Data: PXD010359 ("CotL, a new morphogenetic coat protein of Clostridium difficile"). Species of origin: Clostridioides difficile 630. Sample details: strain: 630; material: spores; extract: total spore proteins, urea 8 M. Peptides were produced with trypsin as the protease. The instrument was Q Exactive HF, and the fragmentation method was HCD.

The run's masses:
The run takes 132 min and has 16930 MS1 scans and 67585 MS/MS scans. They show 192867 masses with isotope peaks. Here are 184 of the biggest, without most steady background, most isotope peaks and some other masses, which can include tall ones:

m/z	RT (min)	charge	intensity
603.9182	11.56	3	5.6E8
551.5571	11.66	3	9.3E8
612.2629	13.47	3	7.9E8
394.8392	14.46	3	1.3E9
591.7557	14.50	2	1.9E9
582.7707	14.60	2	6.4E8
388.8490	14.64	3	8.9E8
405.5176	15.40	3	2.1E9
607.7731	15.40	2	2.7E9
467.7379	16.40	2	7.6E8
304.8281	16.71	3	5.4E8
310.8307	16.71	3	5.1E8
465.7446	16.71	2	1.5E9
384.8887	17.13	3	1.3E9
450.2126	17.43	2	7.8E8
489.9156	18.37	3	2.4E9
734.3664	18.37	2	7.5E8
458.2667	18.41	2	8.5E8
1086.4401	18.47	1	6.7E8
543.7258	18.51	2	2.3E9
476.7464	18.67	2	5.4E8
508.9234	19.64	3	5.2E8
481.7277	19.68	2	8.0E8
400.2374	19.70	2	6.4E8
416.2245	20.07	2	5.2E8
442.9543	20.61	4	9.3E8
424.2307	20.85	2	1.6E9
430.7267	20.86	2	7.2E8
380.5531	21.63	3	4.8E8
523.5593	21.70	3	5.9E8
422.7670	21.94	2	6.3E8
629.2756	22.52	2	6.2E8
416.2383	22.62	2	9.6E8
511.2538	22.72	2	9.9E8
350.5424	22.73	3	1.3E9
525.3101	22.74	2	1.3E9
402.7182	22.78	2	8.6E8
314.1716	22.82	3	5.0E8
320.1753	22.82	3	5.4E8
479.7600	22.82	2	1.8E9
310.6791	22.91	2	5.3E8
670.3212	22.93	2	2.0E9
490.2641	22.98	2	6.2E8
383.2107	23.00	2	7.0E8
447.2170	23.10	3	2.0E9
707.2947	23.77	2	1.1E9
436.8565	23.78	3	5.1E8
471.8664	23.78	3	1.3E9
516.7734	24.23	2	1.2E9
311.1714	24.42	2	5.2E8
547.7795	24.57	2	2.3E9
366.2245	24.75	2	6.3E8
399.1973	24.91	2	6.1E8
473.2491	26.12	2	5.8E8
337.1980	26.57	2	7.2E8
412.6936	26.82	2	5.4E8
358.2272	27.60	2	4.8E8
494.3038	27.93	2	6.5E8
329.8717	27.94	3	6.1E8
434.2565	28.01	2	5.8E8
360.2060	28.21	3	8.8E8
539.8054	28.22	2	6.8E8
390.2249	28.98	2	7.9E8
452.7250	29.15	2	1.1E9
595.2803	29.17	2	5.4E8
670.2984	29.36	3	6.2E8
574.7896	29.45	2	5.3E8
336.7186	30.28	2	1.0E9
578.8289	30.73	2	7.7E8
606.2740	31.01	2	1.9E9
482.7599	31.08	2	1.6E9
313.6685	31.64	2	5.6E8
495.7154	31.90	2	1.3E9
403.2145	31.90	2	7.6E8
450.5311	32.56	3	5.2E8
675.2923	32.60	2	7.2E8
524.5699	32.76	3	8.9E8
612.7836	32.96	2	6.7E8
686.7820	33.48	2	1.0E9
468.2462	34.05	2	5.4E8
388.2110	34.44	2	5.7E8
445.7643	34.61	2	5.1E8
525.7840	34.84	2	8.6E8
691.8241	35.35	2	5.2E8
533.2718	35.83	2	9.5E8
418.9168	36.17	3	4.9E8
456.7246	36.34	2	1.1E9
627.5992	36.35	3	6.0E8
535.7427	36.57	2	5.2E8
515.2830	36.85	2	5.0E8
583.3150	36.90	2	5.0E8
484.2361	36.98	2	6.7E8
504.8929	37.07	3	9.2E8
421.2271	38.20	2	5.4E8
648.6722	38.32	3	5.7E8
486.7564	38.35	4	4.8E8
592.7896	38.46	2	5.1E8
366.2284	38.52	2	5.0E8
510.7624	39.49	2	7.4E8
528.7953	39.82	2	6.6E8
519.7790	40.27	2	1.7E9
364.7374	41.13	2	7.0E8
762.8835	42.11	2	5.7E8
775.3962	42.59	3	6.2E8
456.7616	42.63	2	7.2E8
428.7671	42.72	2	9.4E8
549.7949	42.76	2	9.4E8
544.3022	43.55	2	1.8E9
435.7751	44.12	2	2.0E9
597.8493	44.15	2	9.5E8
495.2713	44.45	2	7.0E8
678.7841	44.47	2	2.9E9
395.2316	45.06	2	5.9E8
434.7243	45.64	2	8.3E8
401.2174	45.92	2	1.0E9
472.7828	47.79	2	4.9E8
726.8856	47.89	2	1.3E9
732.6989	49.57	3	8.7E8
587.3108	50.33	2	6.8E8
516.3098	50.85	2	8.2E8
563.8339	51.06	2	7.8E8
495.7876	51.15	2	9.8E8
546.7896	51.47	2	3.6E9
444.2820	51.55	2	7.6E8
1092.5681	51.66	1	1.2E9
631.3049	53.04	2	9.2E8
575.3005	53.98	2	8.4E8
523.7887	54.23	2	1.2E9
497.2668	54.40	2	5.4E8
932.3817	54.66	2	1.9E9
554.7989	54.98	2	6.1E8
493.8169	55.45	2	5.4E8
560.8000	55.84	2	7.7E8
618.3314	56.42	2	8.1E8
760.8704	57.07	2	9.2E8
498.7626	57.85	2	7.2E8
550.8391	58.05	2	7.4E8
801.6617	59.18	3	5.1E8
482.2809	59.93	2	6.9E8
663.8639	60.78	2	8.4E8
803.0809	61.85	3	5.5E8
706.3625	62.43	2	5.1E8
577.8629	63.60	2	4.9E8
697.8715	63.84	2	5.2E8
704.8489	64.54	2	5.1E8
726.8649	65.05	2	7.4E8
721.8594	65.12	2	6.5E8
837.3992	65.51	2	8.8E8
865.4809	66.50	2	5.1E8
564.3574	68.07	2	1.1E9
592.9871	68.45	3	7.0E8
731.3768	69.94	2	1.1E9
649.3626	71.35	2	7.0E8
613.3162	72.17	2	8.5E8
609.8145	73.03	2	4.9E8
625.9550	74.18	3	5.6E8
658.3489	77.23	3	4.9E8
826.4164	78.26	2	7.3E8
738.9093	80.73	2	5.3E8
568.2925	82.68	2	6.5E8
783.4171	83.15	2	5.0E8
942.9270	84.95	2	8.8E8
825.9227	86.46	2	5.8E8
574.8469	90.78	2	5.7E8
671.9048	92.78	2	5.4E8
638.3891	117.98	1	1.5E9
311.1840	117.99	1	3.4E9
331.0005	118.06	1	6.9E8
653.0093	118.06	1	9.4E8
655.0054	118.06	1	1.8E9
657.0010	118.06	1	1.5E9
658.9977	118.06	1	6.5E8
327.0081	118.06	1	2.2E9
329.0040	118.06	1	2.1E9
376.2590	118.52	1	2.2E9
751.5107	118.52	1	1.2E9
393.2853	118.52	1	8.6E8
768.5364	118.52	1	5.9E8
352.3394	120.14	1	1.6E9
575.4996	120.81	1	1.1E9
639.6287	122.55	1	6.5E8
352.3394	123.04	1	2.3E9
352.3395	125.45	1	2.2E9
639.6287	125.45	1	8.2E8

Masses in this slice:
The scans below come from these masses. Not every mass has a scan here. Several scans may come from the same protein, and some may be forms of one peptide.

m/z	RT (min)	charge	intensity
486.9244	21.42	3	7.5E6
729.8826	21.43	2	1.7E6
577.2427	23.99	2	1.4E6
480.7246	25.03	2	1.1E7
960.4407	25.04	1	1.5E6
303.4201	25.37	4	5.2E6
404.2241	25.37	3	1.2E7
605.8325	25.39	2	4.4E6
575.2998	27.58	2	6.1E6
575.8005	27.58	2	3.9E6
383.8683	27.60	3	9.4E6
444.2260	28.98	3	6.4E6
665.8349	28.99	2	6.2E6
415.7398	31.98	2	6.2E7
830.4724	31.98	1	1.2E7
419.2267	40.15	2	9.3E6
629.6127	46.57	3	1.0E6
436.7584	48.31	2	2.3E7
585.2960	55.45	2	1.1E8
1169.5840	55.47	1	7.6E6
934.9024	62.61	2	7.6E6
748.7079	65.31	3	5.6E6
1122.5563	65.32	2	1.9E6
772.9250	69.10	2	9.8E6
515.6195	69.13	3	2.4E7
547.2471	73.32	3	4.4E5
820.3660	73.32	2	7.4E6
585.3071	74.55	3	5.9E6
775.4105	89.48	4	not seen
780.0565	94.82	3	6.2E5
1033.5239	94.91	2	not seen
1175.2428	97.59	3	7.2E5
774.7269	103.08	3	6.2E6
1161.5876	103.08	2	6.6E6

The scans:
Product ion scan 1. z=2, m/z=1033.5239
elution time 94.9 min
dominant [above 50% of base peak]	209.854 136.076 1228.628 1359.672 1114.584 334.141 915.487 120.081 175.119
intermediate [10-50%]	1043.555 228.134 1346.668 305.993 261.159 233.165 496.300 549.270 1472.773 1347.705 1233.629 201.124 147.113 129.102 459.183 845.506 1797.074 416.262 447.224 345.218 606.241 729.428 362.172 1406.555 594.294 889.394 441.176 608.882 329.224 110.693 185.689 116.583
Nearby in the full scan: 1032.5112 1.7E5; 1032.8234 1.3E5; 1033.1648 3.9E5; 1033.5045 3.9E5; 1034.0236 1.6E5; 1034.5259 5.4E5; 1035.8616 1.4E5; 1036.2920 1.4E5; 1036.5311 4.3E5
Sequence: LFGEFLMNAQGEDVVAGIR, probability 99%
Source protein: Pyruvate, phosphate dikinase (ppdK, Q181Z4)
Fragment ions:
* 120.081 = imm. F
* 175.119 = y1
* 228.134 = VAG internal
* 233.165 = a2
* 261.159 = b2
* 334.141 = FGE internal
* 416.262 = y4
* 447.224 = b4
* 594.294 = b5
* 729.428 = y7
* 915.487 = y9
* 1043.555 = y10
* 1114.584 = y11
* 1228.628 = y12
* 1359.672 = y13
* 1472.773 = y14

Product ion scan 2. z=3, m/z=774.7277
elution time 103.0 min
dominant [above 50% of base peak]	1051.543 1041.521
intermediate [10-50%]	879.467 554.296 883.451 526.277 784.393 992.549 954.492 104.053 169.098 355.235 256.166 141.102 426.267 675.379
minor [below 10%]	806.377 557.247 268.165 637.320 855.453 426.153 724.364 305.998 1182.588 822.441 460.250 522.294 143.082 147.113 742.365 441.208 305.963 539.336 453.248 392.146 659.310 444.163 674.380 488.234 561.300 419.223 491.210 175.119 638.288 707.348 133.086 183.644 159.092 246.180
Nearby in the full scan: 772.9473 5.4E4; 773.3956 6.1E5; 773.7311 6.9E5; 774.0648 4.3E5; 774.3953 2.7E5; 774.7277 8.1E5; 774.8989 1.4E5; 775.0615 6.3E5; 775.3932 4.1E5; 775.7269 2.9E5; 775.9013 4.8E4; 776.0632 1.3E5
Sequence: TPQNISTLADVMPAVFDEFVK, probability 99%
Source protein: Pyruvate, phosphate dikinase (ppdK, Q181Z4)
Fragment ions:
* 104.053 = imm. M
* 141.102 = PA-CO internal
* 147.113 = y1
* 169.098 = PA internal
* 246.180 = y2
* 268.165 = PAV internal
* 392.146 = FDE internal
* 441.208 = b4
* 453.248 = PQNI internal
* 491.210 = VFDE internal
* 522.294 = y4
* 526.277 = y9++
* 554.296 = b5
* 637.320 = y5
* 724.364 = b7-H2O
* 742.365 = b7
* 784.393 = y6
* 855.453 = b8
* 883.451 = y7
* 954.492 = y8
* 1041.521 = b10
* 1051.543 = y9
* 1182.588 = y10

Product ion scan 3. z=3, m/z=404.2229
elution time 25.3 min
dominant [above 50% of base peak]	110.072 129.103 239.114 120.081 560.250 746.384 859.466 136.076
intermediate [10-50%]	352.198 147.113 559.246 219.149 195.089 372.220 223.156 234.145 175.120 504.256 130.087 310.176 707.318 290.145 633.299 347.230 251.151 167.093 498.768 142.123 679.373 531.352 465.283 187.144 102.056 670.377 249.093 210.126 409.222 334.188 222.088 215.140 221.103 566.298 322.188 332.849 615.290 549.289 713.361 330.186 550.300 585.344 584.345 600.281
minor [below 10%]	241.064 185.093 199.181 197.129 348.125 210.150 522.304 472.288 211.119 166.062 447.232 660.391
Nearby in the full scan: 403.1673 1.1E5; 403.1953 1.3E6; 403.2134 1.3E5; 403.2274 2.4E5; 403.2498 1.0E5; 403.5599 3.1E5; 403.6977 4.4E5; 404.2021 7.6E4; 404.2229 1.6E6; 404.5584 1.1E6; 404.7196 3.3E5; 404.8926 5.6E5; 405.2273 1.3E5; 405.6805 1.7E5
Sequence: ITHILEGHYK, probability 99%
Source protein: Pyruvate, phosphate dikinase (ppdK, Q181Z4)
Fragment ions:
* 102.056 = imm. E
* 110.072 = imm. H
* 129.103 = y1-H2O
* 130.087 = y1-NH3
* 136.076 = imm. Y
* 147.113 = y1
* 187.144 = a2
* 197.129 = b2-H2O
* 215.140 = b2
* 310.176 = y2
* 332.849 = y8+++
* 334.188 = b3-H2O
* 352.198 = b3
* 447.232 = y3
* 465.283 = b4
* 498.768 = y8++
* 504.256 = y4
* 549.289 = y9++
* 615.290 = y5-H2O
* 633.299 = y5
* 746.384 = y6
* 859.466 = y7

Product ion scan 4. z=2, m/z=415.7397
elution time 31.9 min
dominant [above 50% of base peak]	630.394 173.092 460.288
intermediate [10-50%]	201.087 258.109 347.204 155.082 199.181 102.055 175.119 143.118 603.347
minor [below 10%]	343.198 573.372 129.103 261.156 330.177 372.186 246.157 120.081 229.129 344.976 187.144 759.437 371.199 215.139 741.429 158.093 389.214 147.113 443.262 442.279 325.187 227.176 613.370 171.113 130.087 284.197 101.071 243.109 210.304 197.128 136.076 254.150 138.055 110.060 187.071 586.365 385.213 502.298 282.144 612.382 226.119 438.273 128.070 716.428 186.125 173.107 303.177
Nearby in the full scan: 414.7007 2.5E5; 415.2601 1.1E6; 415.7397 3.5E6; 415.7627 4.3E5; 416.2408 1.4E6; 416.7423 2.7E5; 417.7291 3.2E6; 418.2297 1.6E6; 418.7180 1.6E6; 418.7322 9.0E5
Sequence: AEGILTAR, probability 99%
Source protein: Pyruvate, phosphate dikinase (ppdK, Q181Z4)
Fragment ions:
* 102.055 = imm. E
* 143.118 = GI-CO internal
* 158.093 = y1-NH3
* 171.113 = GI internal
* 173.092 = a2
* 175.119 = y1
* 187.071 = EG internal
* 187.144 = LT-CO internal
* 197.128 = LT-H2O internal
* 199.181 = IL-CO internal
* 201.087 = b2
* 215.139 = LT internal
* 227.176 = IL internal
* 229.129 = y2-NH3
* 246.157 = y2
* 258.109 = b3
* 284.197 = GIL internal
* 330.177 = y3-NH3
* 347.204 = y3
* 442.279 = y4-H2O
* 443.262 = y4-NH3
* 460.288 = y4
* 573.372 = y5
* 612.382 = y6-H2O
* 613.370 = y6-NH3
* 630.394 = y6
* 741.429 = y7-H2O
* 759.437 = y7

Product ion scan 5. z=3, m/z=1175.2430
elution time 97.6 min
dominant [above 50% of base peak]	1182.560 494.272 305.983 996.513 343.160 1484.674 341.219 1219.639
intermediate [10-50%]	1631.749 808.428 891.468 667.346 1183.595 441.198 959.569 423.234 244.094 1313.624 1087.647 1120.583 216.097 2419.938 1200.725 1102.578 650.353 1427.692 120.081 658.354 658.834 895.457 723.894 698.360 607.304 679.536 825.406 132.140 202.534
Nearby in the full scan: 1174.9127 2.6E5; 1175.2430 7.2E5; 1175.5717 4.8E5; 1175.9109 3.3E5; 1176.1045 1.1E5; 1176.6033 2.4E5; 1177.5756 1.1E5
Sequence: LNDIAHNLGTAVNIQSMVFGNMGETSGTGVAFTR isolated at M+1, probability 90%
Source protein: Pyruvate, phosphate dikinase (ppdK, Q181Z4)
Fragment ions:
* 120.081 = imm. F
* 216.097 = QS internal
* 343.160 = b3
* 423.234 = y3
* 494.272 = y4
* 650.353 = y6
* 658.834 = b13-NH3++
* 667.346 = b13++
* 723.894 = b14++
* 808.428 = y8
* 891.468 = b8
* 895.457 = y9
* 996.513 = y10
* 1120.583 = b11
* 1182.560 = y12
* 1219.639 = b12
* 1313.624 = y13
* 1484.674 = y15
* 1631.749 = y16

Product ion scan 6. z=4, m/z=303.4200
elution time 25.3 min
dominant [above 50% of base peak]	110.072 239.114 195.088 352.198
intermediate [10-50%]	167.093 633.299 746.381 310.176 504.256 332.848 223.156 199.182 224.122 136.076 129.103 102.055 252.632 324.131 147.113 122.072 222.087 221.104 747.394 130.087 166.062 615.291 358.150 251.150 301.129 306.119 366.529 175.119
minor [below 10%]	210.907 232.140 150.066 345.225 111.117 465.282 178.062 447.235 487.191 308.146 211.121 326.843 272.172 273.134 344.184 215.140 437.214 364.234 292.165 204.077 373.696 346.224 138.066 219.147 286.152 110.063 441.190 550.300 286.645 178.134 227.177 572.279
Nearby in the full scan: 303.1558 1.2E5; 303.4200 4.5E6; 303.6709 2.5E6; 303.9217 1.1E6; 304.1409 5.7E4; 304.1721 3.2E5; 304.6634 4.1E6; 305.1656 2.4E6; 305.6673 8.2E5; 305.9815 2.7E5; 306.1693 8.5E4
The same neutral mass as scan 3, at another charge and at about the same time. The peaks in common include that scan's b4, y1, y2, y3, y4, y5, y6 and y8+++.
Sequence: ITHILEGHYK, probability 99%
Source protein: Pyruvate, phosphate dikinase (ppdK, Q181Z4)
Fragment ions:
* 102.055 = imm. E
* 110.072 = imm. H
* 129.103 = y1-H2O
* 130.087 = y1-NH3
* 136.076 = imm. Y
* 147.113 = y1
* 167.093 = GH-CO internal
* 195.088 = GH internal
* 199.182 = IL-CO internal
* 211.121 = TH-CO internal
* 215.140 = b2
* 221.104 = TH-H2O internal
* 223.156 = HI-CO internal
* 224.122 = y3++
* 227.177 = IL internal
* 239.114 = TH internal
* 251.150 = HI internal
* 252.632 = y4++
* 273.134 = HY-CO internal
* 292.165 = y2-H2O
* 301.129 = HY internal
* 306.119 = EGH-H2O internal
* 308.146 = y5-H2O++
* 310.176 = y2
* 324.131 = EGH internal
* 332.848 = y8+++
* 352.198 = b3
* 358.150 = GHY internal
* 364.234 = HIL internal
* 366.529 = y9+++
* 373.696 = y6++
* 437.214 = LEGH internal
* 447.235 = y3
* 465.282 = b4
* 487.191 = EGHY internal
* 504.256 = y4
* 615.291 = y5-H2O
* 633.299 = y5
* 746.381 = y6

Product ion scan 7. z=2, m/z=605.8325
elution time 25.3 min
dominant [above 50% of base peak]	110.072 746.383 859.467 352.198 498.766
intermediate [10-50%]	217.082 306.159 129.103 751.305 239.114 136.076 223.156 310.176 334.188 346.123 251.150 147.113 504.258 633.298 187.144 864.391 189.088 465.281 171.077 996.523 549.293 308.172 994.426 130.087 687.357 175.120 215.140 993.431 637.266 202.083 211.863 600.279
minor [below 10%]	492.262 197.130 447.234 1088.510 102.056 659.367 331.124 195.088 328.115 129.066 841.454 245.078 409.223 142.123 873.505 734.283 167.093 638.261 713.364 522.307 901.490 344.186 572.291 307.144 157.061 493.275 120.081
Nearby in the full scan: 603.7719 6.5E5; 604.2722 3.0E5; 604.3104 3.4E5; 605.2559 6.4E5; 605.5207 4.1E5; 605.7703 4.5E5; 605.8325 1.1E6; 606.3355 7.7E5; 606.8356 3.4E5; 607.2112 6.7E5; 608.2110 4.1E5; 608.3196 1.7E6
The same neutral mass as scan 6, at another charge and at about the same time. Shared peaks include that scan's b3, b4, y1, y2, y3, y4, y5 and y6.
Sequence: ITHILEGHYK, probability 99%
Source protein: Pyruvate, phosphate dikinase (ppdK, Q181Z4)
Fragment ions:
* 102.056 = imm. E
* 110.072 = imm. H
* 129.103 = y1-H2O
* 130.087 = y1-NH3
* 136.076 = imm. Y
* 147.113 = y1
* 167.093 = GH-CO internal
* 187.144 = a2
* 195.088 = GH internal
* 197.130 = b2-H2O
* 215.140 = b2
* 223.156 = HI-CO internal
* 239.114 = TH internal
* 251.150 = HI internal
* 310.176 = y2
* 334.188 = b3-H2O
* 352.198 = b3
* 447.234 = y3
* 465.281 = b4
* 493.275 = HILE internal
* 498.766 = y8++
* 504.258 = y4
* 549.293 = y9++
* 633.298 = y5
* 746.383 = y6
* 841.454 = y7-H2O
* 859.467 = y7
* 901.490 = b8
* 996.523 = y8

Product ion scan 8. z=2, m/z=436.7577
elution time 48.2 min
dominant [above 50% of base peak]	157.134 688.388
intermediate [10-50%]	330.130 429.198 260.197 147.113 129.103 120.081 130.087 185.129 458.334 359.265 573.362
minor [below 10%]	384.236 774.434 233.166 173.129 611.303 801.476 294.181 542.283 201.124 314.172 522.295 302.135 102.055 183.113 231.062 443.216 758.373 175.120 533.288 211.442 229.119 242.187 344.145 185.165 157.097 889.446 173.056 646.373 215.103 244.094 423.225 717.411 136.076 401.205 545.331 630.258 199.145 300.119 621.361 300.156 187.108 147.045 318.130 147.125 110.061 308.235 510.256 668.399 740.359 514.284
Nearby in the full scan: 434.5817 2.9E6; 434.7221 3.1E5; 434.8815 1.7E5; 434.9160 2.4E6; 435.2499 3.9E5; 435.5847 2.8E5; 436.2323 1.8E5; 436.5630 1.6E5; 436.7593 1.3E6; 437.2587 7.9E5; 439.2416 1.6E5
Sequence: ALDDVVIK, probability 99%
Source protein: Pyruvate, phosphate dikinase (ppdK, Q181Z4)
Fragment ions:
* 129.103 = y1-H2O
* 130.087 = y1-NH3
* 147.113 = y1
* 157.134 = a2
* 185.129 = b2
* 187.108 = DV-CO internal
* 199.145 = VV internal
* 201.124 = LD-CO internal
* 215.103 = DV internal
* 229.119 = LD internal
* 231.062 = DD internal
* 242.187 = y2-H2O
* 260.197 = y2
* 300.156 = b3
* 314.172 = DVV internal
* 330.130 = DDV internal
* 344.145 = LDD internal
* 359.265 = y3
* 429.198 = DDVV internal
* 443.216 = LDDV internal
* 458.334 = y4
* 573.362 = y5
* 688.388 = y6
* 801.476 = y7
Probably mixed in: VGALMNIR (2+, m/z 437.25): b2 157.097, y1 175.120, y4 533.288, y5 646.373, y6 717.411, y7 774.434

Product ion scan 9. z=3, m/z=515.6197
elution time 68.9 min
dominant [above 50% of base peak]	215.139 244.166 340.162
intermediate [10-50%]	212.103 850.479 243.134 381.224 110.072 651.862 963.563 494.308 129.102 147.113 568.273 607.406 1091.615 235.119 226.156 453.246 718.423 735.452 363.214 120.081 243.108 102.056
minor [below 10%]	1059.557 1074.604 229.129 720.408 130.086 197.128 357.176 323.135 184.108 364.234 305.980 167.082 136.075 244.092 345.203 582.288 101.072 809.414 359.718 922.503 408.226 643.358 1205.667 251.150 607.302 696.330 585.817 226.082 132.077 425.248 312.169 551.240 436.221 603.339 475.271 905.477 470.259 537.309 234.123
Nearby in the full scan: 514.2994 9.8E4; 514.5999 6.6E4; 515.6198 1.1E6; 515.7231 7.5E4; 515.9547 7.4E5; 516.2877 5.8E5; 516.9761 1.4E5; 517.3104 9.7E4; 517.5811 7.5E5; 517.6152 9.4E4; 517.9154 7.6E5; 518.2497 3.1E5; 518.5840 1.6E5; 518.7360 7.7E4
Sequence: IEPNQLDQLLHPK, probability 99%
Source protein: Pyruvate, phosphate dikinase (ppdK, Q181Z4)
Fragment ions:
* 101.072 = imm. Q
* 102.056 = imm. E
* 110.072 = imm. H
* 129.102 = y1-H2O
* 130.086 = y1-NH3
* 147.113 = y1
* 184.108 = PN-CO internal
* 212.103 = PN internal
* 215.139 = a2
* 226.156 = y2-H2O
* 235.119 = HP internal
* 243.108 = NQ internal
* 243.134 = b2
* 244.092 = DQ internal
* 244.166 = y2
* 251.150 = LH internal
* 340.162 = PNQ internal
* 357.176 = QLD internal
* 359.718 = y6-NH3++
* 363.214 = y3-H2O
* 364.234 = LLH internal
* 381.224 = y3
* 436.221 = b4-H2O
* 453.246 = PNQL internal
* 470.259 = LDQL internal
* 494.308 = y4
* 537.309 = y9-H2O++
* 568.273 = PNQLD internal
* 582.288 = b5
* 603.339 = y10++
* 651.862 = y11++
* 696.330 = PNQLDQ internal
* 718.423 = y6-NH3
* 735.452 = y6
* 850.479 = y7
* 963.563 = y8
* 1074.604 = y9-NH3
* 1091.615 = y9
* 1205.667 = y10

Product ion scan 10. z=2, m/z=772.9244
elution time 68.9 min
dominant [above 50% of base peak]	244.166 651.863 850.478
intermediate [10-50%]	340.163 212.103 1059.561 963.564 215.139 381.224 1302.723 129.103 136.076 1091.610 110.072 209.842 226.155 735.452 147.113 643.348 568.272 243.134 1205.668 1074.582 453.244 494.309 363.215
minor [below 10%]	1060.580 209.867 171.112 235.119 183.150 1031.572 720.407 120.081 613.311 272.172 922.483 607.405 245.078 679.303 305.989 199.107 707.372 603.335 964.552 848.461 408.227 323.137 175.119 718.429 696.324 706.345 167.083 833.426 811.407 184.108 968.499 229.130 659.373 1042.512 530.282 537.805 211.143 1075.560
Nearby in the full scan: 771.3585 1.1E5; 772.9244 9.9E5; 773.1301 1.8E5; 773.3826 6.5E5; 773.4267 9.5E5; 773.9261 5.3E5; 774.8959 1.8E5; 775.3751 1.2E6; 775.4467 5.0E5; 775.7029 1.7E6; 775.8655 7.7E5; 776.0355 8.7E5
The same neutral mass as scan 9, in a different charge state and at about the same time. Recurring here: scan 9's y3, y4, y6, y7, y8, y10, y10++ and y11++.
Sequence: IEPNQLDQLLHPK, probability 99%
Source protein: Pyruvate, phosphate dikinase (ppdK, Q181Z4)
Fragment ions:
* 110.072 = imm. H
* 129.103 = y1-H2O
* 147.113 = y1
* 184.108 = PN-CO internal
* 212.103 = PN internal
* 215.139 = a2
* 226.155 = y2-H2O
* 235.119 = HP internal
* 243.134 = b2
* 244.166 = y2
* 340.163 = PNQ internal
* 363.215 = y3-H2O
* 381.224 = y3
* 453.244 = PNQL internal
* 494.309 = y4
* 537.805 = y9-NH3++
* 568.272 = PNQLD internal
* 603.335 = y10++
* 643.348 = y11-NH3++
* 651.863 = y11++
* 707.372 = y12-H2O++
* 718.429 = y6-NH3
* 735.452 = y6
* 850.478 = y7
* 963.564 = y8
* 1205.668 = y10
* 1302.723 = y11

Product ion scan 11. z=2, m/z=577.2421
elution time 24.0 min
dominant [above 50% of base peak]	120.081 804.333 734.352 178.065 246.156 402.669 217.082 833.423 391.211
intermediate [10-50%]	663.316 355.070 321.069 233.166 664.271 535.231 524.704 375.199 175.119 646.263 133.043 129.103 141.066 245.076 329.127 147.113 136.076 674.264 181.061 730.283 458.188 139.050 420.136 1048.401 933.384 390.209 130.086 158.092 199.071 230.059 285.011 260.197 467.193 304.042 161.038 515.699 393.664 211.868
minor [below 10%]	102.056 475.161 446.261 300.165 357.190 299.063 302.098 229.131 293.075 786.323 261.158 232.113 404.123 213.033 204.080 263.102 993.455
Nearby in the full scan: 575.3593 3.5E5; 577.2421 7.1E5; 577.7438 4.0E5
Sequence: C(cam)C(cam)VAGC(cam)GEIK, probability 99%
Source protein: Pyruvate, phosphate dikinase (ppdK, Q181Z4)
Fragment ions:
* 102.056 = imm. E
* 129.103 = y1-H2O
* 130.086 = y1-NH3
* 133.043 = a1
* 147.113 = y1
* 260.197 = y2
* 293.075 = a2
* 321.069 = b2
* 404.123 = GC(cam)GE internal
* 420.136 = b3
* 446.261 = y4
* 663.316 = y6
* 734.352 = y7
* 833.423 = y8
* 993.455 = y9

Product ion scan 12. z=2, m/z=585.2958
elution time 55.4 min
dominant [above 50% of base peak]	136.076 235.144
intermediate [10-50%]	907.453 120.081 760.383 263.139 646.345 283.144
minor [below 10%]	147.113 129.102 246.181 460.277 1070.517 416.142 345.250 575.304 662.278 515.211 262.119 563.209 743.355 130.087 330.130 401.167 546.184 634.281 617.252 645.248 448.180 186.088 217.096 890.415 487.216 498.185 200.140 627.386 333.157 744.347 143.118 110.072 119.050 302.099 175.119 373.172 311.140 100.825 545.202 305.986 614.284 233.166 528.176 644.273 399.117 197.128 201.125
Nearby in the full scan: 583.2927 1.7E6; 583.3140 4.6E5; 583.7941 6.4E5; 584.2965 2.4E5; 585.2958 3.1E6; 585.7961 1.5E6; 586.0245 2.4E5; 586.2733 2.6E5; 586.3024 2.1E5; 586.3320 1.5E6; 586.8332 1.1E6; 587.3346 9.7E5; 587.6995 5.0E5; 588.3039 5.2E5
Sequence: VYFNADDVVK, probability 99%
Source protein: Pyruvate, phosphate dikinase (ppdK, Q181Z4)
Fragment ions:
* 120.081 = imm. F
* 129.102 = y1-H2O
* 130.087 = y1-NH3
* 136.076 = imm. Y
* 147.113 = y1
* 186.088 = NA internal
* 235.144 = a2
* 246.181 = y2
* 262.119 = FN internal
* 263.139 = b2
* 283.144 = YF-CO internal
* 302.099 = ADD internal
* 311.140 = YF internal
* 330.130 = DDV internal
* 333.157 = FNA internal
* 345.250 = y3
* 401.167 = ADDV internal
* 416.142 = NADD internal
* 448.180 = FNAD internal
* 460.277 = y4
* 575.304 = y5
* 646.345 = y6
* 743.355 = y7-NH3
* 760.383 = y7
* 907.453 = y8
* 1070.517 = y9

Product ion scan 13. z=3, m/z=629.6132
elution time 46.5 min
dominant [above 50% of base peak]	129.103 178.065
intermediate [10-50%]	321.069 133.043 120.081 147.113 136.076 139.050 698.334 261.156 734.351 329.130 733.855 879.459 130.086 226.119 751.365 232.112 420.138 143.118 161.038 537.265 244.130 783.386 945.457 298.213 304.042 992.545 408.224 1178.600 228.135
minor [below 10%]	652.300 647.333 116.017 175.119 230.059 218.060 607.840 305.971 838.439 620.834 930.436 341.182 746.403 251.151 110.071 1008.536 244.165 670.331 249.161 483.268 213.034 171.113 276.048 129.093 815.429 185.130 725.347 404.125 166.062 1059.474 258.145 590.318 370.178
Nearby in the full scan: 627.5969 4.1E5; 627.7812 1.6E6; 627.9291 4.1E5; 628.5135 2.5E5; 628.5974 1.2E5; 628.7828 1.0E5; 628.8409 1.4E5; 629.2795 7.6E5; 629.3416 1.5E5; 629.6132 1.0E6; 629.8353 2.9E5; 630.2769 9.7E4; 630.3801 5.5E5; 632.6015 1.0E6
Sequence: C(cam)C(cam)VAGC(cam)GEIKVDEFNK isolated at M+1, probability 99%
Source protein: Pyruvate, phosphate dikinase (ppdK, Q181Z4)
Fragment ions:
* 120.081 = imm. F
* 129.103 = y1-H2O
* 130.086 = y1-NH3
* 133.043 = a1
* 143.118 = VA-CO internal
* 147.113 = y1
* 171.113 = VA internal
* 218.060 = GC(cam) internal
* 228.135 = VAG internal
* 244.130 = y2-NH3
* 261.156 = y2
* 321.069 = b2
* 404.125 = GC(cam)GE internal
* 408.224 = y3
* 420.138 = b3
* 537.265 = y4
* 652.300 = y5
* 698.334 = y12++
* 733.855 = y13++
* 734.351 = y13++ isotope
* 751.365 = y6
* 783.386 = y14++
* 879.459 = y7
* 992.545 = y8
* 1178.600 = y10

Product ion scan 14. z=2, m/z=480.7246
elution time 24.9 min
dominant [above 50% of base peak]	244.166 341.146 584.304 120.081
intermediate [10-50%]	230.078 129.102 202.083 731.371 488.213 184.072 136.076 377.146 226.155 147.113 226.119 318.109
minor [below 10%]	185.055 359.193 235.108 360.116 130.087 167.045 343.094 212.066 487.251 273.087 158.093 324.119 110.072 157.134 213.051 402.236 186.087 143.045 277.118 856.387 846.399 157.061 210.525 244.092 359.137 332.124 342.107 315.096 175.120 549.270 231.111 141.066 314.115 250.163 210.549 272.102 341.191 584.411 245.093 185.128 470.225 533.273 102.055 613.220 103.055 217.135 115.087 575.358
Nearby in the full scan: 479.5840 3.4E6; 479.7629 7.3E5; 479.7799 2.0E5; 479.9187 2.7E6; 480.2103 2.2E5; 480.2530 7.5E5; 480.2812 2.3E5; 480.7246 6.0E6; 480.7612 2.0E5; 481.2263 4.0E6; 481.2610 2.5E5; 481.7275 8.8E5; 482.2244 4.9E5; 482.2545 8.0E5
Sequence: NDFPQDPK, probability 99%
Source protein: Pyruvate, phosphate dikinase (ppdK, Q181Z4)
Fragment ions:
* 120.081 = imm. F
* 129.102 = y1-H2O
* 130.087 = y1-NH3
* 147.113 = y1
* 202.083 = a2
* 212.066 = b2-H2O
* 213.051 = b2-NH3
* 226.119 = PQ internal
* 226.155 = y2-H2O
* 230.078 = b2
* 244.092 = QD internal
* 244.166 = y2
* 341.146 = PQD internal
* 359.137 = b3-H2O
* 359.193 = y3
* 360.116 = b3-NH3
* 377.146 = b3
* 470.225 = y4-NH3
* 487.251 = y4
* 488.213 = DFPQ internal
* 584.304 = y5
* 731.371 = y6
* 846.399 = y7

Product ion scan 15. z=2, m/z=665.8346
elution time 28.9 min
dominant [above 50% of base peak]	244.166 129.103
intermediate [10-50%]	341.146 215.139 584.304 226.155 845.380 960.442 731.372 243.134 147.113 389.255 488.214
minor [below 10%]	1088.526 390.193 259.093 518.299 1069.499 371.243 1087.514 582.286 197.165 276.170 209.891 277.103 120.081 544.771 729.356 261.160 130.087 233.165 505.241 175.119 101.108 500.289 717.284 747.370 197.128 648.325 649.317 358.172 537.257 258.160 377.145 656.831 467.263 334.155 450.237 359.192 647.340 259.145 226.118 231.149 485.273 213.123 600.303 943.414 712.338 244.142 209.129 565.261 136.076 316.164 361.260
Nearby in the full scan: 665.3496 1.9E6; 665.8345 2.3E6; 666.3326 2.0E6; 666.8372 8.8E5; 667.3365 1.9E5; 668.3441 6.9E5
Relative to scan 14, the neutral mass is about 370.22 Da heavier. Shared peaks include scan 14's y1, y2, y3, y5 and y6. Moved by the same mass: that scan's b2 to 600.303 (b5 here), b3 to 747.370 (b6 here).
Sequence: EIKNDFPQDPK, probability 99%
Source protein: Pyruvate, phosphate dikinase (ppdK, Q181Z4)
Fragment ions:
* 101.108 = imm. K
* 120.081 = imm. F
* 129.103 = y1-H2O
* 130.087 = y1-NH3
* 147.113 = y1
* 215.139 = a2
* 226.118 = PQ internal
* 226.155 = y2-H2O
* 243.134 = b2
* 244.166 = y2
* 341.146 = PQD internal
* 358.172 = KND internal
* 359.192 = y3
* 377.145 = NDF internal
* 467.263 = b4-H2O
* 485.273 = b4
* 488.214 = DFPQ internal
* 505.241 = KNDF internal
* 544.771 = y9++
* 582.286 = b5-H2O
* 584.304 = y5
* 600.303 = b5
* 656.831 = precursor-H2O++
* 729.356 = b6-H2O
* 731.372 = y6
* 747.370 = b6
* 943.414 = y8-NH3
* 960.442 = y8
* 1069.499 = b9-H2O
* 1087.514 = b9
* 1088.526 = y9

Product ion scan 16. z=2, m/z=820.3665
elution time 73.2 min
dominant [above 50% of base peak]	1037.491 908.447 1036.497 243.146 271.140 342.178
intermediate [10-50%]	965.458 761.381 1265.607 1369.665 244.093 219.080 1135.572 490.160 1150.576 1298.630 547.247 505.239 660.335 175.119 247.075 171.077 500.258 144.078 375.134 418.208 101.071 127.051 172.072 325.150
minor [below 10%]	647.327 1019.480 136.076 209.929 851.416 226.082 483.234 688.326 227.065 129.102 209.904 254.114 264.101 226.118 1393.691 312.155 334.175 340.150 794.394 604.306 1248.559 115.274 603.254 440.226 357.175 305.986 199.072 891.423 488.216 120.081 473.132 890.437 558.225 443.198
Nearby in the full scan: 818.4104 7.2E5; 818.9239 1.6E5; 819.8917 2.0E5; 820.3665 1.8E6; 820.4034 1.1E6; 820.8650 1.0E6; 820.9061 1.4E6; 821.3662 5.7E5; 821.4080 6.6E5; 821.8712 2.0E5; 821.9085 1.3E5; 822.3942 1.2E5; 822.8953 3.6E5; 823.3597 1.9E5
Sequence: DMQDIEFTIENER, probability 99%
Source protein: Pyruvate, phosphate dikinase (ppdK, Q181Z4)
Fragment ions:
* 101.071 = imm. Q
* 120.081 = imm. F
* 175.119 = y1
* 219.080 = a2
* 244.093 = QD internal
* 247.075 = b2
* 357.175 = QDI internal
* 375.134 = b3
* 418.208 = y3
* 473.132 = b4-NH3
* 488.216 = MQDI internal
* 490.160 = b4
* 547.247 = y4
* 660.335 = y5
* 688.326 = y11-H2O++
* 761.381 = y6
* 890.437 = y7-H2O
* 891.423 = y7-NH3
* 908.447 = y7
* 1019.480 = y8-H2O
* 1037.491 = y8
* 1150.576 = y9
* 1265.607 = y10

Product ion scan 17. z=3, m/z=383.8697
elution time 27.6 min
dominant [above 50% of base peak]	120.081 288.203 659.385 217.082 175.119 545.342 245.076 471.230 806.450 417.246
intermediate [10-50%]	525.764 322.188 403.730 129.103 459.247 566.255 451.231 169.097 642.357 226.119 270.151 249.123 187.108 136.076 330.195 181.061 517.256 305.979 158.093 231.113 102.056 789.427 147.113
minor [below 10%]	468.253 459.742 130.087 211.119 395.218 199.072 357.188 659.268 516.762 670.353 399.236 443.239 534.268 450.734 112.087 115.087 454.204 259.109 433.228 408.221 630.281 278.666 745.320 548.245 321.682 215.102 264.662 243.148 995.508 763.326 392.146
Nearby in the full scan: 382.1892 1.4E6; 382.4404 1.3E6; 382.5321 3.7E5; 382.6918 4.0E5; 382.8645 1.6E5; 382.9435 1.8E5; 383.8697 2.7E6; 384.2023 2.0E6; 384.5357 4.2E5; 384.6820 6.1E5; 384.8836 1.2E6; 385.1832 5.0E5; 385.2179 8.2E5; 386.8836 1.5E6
Sequence: VDEFNKEIR, probability 99%
Source protein: Pyruvate, phosphate dikinase (ppdK, Q181Z4)
Fragment ions:
* 102.056 = imm. E
* 112.087 = imm. R-NH3
* 120.081 = imm. F
* 158.093 = y1-NH3
* 175.119 = y1
* 187.108 = a2
* 215.102 = b2
* 217.082 = DE-CO internal
* 245.076 = DE internal
* 264.662 = y4-NH3++
* 288.203 = y2
* 321.682 = y5-NH3++
* 330.195 = y5++
* 392.146 = DEF internal
* 395.218 = y6-NH3++
* 399.236 = y3-H2O
* 403.730 = y6++
* 417.246 = y3
* 459.247 = y7-H2O++
* 459.742 = y7-NH3++
* 468.253 = y7++
* 516.762 = y8-H2O++
* 517.256 = y8-NH3++
* 525.764 = y8++
* 545.342 = y4
* 642.357 = y5-NH3
* 659.385 = y5
* 789.427 = y6-NH3
* 806.450 = y6

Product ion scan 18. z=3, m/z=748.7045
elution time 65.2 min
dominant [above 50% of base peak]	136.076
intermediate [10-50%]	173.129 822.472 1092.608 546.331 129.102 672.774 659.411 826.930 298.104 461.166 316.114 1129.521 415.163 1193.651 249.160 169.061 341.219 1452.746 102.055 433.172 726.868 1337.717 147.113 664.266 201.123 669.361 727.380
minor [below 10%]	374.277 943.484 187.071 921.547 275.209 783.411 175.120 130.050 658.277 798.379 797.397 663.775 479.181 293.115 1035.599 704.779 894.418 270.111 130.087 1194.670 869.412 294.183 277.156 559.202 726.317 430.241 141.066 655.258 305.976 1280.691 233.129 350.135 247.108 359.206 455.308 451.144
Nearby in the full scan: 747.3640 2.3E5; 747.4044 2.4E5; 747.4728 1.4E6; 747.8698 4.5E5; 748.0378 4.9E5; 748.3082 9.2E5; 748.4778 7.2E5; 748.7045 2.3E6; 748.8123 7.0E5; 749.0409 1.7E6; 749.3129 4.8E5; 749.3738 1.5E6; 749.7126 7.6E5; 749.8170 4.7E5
Sequence: EGEYISIDGSTGNVYLGDVKK, probability 99%
Source protein: Pyruvate, phosphate dikinase (ppdK, Q181Z4)
Fragment ions:
* 102.055 = a1
* 129.102 = y1-H2O
* 130.087 = y1-NH3
* 136.076 = imm. Y
* 147.113 = y1
* 169.061 = b2-H2O
* 173.129 = IS-CO internal
* 187.071 = b2
* 201.123 = IS internal
* 249.160 = YI-CO internal
* 275.209 = y2
* 277.156 = YI internal
* 293.115 = EY internal
* 298.104 = b3-H2O
* 316.114 = b3
* 350.135 = GEY internal
* 374.277 = y3
* 461.166 = b4-H2O
* 479.181 = b4
* 546.331 = y5
* 659.411 = y6
* 669.361 = y13++
* 726.868 = y14++
* 783.411 = y15++
* 822.472 = y7
* 826.930 = y16++
* 921.547 = y8
* 1035.599 = y9
* 1092.608 = y10
* 1193.651 = y11
* 1280.691 = y12
* 1337.717 = y13
* 1452.746 = y14

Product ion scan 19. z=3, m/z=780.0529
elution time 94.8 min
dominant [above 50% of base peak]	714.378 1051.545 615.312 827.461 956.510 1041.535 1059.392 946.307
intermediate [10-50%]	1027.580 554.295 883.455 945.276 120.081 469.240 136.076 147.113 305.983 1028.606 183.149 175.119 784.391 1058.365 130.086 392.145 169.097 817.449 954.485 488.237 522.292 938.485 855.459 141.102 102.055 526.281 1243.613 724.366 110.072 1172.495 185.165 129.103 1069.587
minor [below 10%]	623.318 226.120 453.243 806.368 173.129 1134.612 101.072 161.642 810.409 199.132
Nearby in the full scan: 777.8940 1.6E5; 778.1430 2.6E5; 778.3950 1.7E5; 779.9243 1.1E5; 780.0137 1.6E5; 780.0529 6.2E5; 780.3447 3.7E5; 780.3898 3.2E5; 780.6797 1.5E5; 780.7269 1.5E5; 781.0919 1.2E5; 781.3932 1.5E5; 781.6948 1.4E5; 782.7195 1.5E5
Relative to scan 2, the neutral mass is about 15.98 Da heavier. Shared peaks include scan 2's b10, y1, y4, y6, y7, y8, y9 and y9++.
Sequence: TPQNISTLADVM(ox)PAVFDEFVK, probability 90%
Source protein: Pyruvate, phosphate dikinase (ppdK, Q181Z4)
Fragment ions:
* 101.072 = imm. Q
* 102.055 = imm. E
* 120.081 = imm. F
* 129.103 = y1-H2O
* 130.086 = y1-NH3
* 147.113 = y1
* 392.145 = FDE internal
* 453.243 = PQNI internal
* 469.240 = y8-NH3++
* 522.292 = y4
* 526.281 = y9++
* 554.295 = b5
* 623.318 = b6-H2O
* 724.366 = b7-H2O
* 784.391 = y6
* 827.461 = a8
* 855.459 = b8
* 883.455 = y7
* 954.485 = y8
* 1041.535 = b10
* 1051.545 = y9

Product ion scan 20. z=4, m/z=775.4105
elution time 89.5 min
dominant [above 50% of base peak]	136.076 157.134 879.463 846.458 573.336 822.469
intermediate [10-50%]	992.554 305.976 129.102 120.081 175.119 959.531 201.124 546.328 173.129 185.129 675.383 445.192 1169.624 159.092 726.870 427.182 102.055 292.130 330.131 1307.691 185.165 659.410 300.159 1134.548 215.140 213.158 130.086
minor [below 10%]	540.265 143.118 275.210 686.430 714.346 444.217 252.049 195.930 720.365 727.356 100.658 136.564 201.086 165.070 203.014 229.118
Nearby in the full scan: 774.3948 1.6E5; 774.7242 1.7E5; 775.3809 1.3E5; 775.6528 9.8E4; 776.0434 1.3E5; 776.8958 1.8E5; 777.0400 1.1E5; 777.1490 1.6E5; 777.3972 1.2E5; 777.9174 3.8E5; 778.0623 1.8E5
Sequence: ALDDVVIKEGEYISIDGSTGNVYLGDVKK isolated at M+1, probability 90%
Source protein: Pyruvate, phosphate dikinase (ppdK, Q181Z4)
Fragment ions:
* 102.055 = imm. E
* 129.102 = y1-H2O
* 130.086 = y1-NH3
* 136.076 = imm. Y
* 157.134 = a2
* 185.129 = b2
* 275.210 = y2
* 300.159 = b3
* 330.131 = DDV internal
* 546.328 = y5
* 659.410 = y6
* 726.870 = y14++
* 822.469 = y7
* 1169.624 = b11

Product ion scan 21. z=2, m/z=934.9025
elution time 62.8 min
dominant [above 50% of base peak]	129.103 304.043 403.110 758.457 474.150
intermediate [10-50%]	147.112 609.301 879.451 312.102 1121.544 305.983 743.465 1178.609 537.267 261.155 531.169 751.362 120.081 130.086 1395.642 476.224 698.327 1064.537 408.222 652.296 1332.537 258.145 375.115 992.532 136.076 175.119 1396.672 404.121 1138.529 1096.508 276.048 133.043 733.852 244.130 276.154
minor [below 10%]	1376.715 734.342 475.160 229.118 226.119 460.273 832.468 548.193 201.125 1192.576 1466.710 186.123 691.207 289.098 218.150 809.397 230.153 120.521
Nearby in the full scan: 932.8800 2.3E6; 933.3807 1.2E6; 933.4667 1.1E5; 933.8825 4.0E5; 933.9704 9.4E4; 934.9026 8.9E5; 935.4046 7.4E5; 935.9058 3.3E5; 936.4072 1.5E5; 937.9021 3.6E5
Sequence: C(pyrocam)C(cam)VAGC(cam)GEIKVDEFNK, probability 90%
Source protein: Pyruvate, phosphate dikinase (ppdK, Q181Z4)
Fragment ions:
* 120.081 = imm. F
* 129.103 = y1-H2O
* 130.086 = y1-NH3
* 133.043 = imm. C(cam)
* 147.112 = y1
* 244.130 = y2-NH3
* 261.155 = y2
* 276.048 = a2
* 289.098 = AGC(cam) internal
* 304.043 = b2
* 375.115 = a3
* 403.110 = b3
* 404.121 = GC(cam)GE internal
* 408.222 = y3
* 474.150 = b4
* 531.169 = b5
* 537.267 = y4
* 652.296 = y5
* 691.207 = b6
* 698.327 = y12++
* 733.852 = y13++
* 734.342 = y6-NH3
* 751.362 = y6
* 879.451 = y7
* 992.532 = y8
* 1178.609 = y10
* 1332.537 = b12
* 1395.642 = y12
* 1466.710 = y13

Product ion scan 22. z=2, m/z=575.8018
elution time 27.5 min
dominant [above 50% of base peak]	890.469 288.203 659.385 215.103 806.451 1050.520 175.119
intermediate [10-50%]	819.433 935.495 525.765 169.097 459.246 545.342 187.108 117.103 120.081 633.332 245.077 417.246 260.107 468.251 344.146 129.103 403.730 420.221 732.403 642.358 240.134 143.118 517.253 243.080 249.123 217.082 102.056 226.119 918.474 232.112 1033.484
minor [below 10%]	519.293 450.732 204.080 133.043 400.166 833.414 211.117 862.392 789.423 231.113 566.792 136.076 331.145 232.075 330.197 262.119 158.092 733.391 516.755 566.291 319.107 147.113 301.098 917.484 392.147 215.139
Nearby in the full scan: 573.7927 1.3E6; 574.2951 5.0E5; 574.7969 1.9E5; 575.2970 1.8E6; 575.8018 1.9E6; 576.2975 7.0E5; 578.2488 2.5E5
Sequence: VDEFNKEIR isolated at M+1, probability 99%
Source protein: Pyruvate, phosphate dikinase (ppdK, Q181Z4)
Fragment ions:
* 102.056 = imm. E
* 120.081 = imm. F
* 158.092 = y1-NH3
* 175.119 = y1
* 187.108 = a2
* 215.103 = b2
* 217.082 = DE-CO internal
* 245.077 = DE internal
* 262.119 = FN internal
* 288.203 = y2
* 330.197 = y5++
* 344.146 = b3
* 392.147 = DEF internal
* 403.730 = y6++
* 417.246 = y3
* 459.246 = y7-H2O++
* 468.251 = y7++
* 516.755 = y8-H2O++
* 517.253 = y8-NH3++
* 525.765 = y8++
* 545.342 = y4
* 566.291 = precursor-H2O++
* 566.792 = precursor-NH3++
* 642.358 = y5-NH3
* 659.385 = y5
* 789.423 = y6-NH3
* 806.451 = y6
* 862.392 = b7
* 917.484 = y7-H2O
* 918.474 = y7-NH3
* 935.495 = y7
* 1050.520 = y8

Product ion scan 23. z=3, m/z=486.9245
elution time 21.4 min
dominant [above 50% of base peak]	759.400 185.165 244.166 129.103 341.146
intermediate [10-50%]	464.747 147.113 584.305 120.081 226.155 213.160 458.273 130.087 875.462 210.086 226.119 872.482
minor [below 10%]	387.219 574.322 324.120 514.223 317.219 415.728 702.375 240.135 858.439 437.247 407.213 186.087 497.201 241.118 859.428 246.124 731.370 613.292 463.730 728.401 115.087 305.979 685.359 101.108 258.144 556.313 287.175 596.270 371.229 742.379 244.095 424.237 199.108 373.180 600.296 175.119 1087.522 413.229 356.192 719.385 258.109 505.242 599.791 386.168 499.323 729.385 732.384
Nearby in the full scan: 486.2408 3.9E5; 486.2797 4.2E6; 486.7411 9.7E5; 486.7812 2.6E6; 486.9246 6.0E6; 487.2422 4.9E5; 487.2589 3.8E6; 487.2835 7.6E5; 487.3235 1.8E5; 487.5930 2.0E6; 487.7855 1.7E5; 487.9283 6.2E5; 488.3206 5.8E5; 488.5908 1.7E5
Against scan 15, the neutral mass is about 128.10 Da heavier. Shared peaks include scan 15's y1, y2, y5 and y6. Moved by the same mass: scan 15's b2 to 371.229 (b3 here), b5 to 728.401 (b6 here), b6 to 875.462 (b7 here).
Sequence: KEIKNDFPQDPK, probability 99%
Source protein: Pyruvate, phosphate dikinase (ppdK, Q181Z4)
Fragment ions:
* 101.108 = a1
* 120.081 = imm. F
* 129.103 = y1-H2O
* 130.087 = y1-NH3
* 147.113 = y1
* 226.155 = y2-H2O
* 240.135 = b2-H2O
* 241.118 = b2-NH3
* 244.166 = y2
* 258.144 = b2
* 341.146 = PQD internal
* 356.192 = b6-NH3++
* 371.229 = b3
* 499.323 = b4
* 505.242 = KNDF internal
* 584.305 = y5
* 599.791 = b10-NH3++
* 600.296 = b10-NH3++ isotope
* 728.401 = b6
* 731.370 = y6
* 858.439 = b7-NH3
* 875.462 = b7
Probably mixed in: VIGQEQAVK (2+, m/z 486.28): b2 213.160, y3 317.219, y5 574.322, y6 702.375, y7 759.400, y8 872.482

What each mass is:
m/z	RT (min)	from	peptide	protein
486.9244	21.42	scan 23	KEIKNDFPQDPK	ppdK
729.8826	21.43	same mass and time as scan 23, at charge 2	KEIKNDFPQDPK	ppdK
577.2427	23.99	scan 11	C(cam)C(cam)VAGC(cam)GEIK	ppdK
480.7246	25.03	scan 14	NDFPQDPK	ppdK
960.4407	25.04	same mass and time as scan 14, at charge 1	NDFPQDPK	ppdK
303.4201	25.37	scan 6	ITHILEGHYK	ppdK
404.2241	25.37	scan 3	ITHILEGHYK	ppdK
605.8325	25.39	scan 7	ITHILEGHYK	ppdK
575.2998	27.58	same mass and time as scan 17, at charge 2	VDEFNKEIR	ppdK
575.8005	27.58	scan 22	VDEFNKEIR isolated at M+1	ppdK
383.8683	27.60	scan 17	VDEFNKEIR	ppdK
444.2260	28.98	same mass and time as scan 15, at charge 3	EIKNDFPQDPK	ppdK
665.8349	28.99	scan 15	EIKNDFPQDPK	ppdK
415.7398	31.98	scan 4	AEGILTAR	ppdK
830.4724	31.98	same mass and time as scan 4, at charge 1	AEGILTAR	ppdK
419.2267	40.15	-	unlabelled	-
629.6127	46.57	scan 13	C(cam)C(cam)VAGC(cam)GEIKVDEFNK isolated at M+1	ppdK
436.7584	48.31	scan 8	ALDDVVIK	ppdK
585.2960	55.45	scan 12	VYFNADDVVK	ppdK
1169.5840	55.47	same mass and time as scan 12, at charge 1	VYFNADDVVK	ppdK
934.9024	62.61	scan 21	C(pyrocam)C(cam)VAGC(cam)GEIKVDEFNK	ppdK
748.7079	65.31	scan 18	EGEYISIDGSTGNVYLGDVKK	ppdK
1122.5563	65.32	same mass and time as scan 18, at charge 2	EGEYISIDGSTGNVYLGDVKK	ppdK
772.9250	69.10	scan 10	IEPNQLDQLLHPK	ppdK
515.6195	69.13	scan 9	IEPNQLDQLLHPK	ppdK
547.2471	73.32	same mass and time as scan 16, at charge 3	DMQDIEFTIENER	ppdK
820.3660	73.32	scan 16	DMQDIEFTIENER	ppdK
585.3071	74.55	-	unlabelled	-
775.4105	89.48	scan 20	ALDDVVIKEGEYISIDGSTGNVYLGDVKK isolated at M+1	ppdK
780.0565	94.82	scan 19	TPQNISTLADVM(ox)PAVFDEFVK	ppdK
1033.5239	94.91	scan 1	LFGEFLMNAQGEDVVAGIR	ppdK
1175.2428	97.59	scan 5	LNDIAHNLGTAVNIQSMVFGNMGETSGTGVAFTR isolated at M+1	ppdK
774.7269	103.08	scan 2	TPQNISTLADVMPAVFDEFVK	ppdK
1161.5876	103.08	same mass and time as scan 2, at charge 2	TPQNISTLADVMPAVFDEFVK	ppdK

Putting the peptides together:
- Scans 1, 2, 3, 4, 5, 6, 7, 8, 9, 10, 11, 12, 13, 14, 15, 16, 17, 18, 19, 20, 21, 22 and 23: 17 peptides of Pyruvate, phosphate dikinase (ppdK, Q181Z4). These scans cover residues 190-201, 226-259, 268-330, 368-380, 407-416, 442-449 and 466-513 of its 875 residues.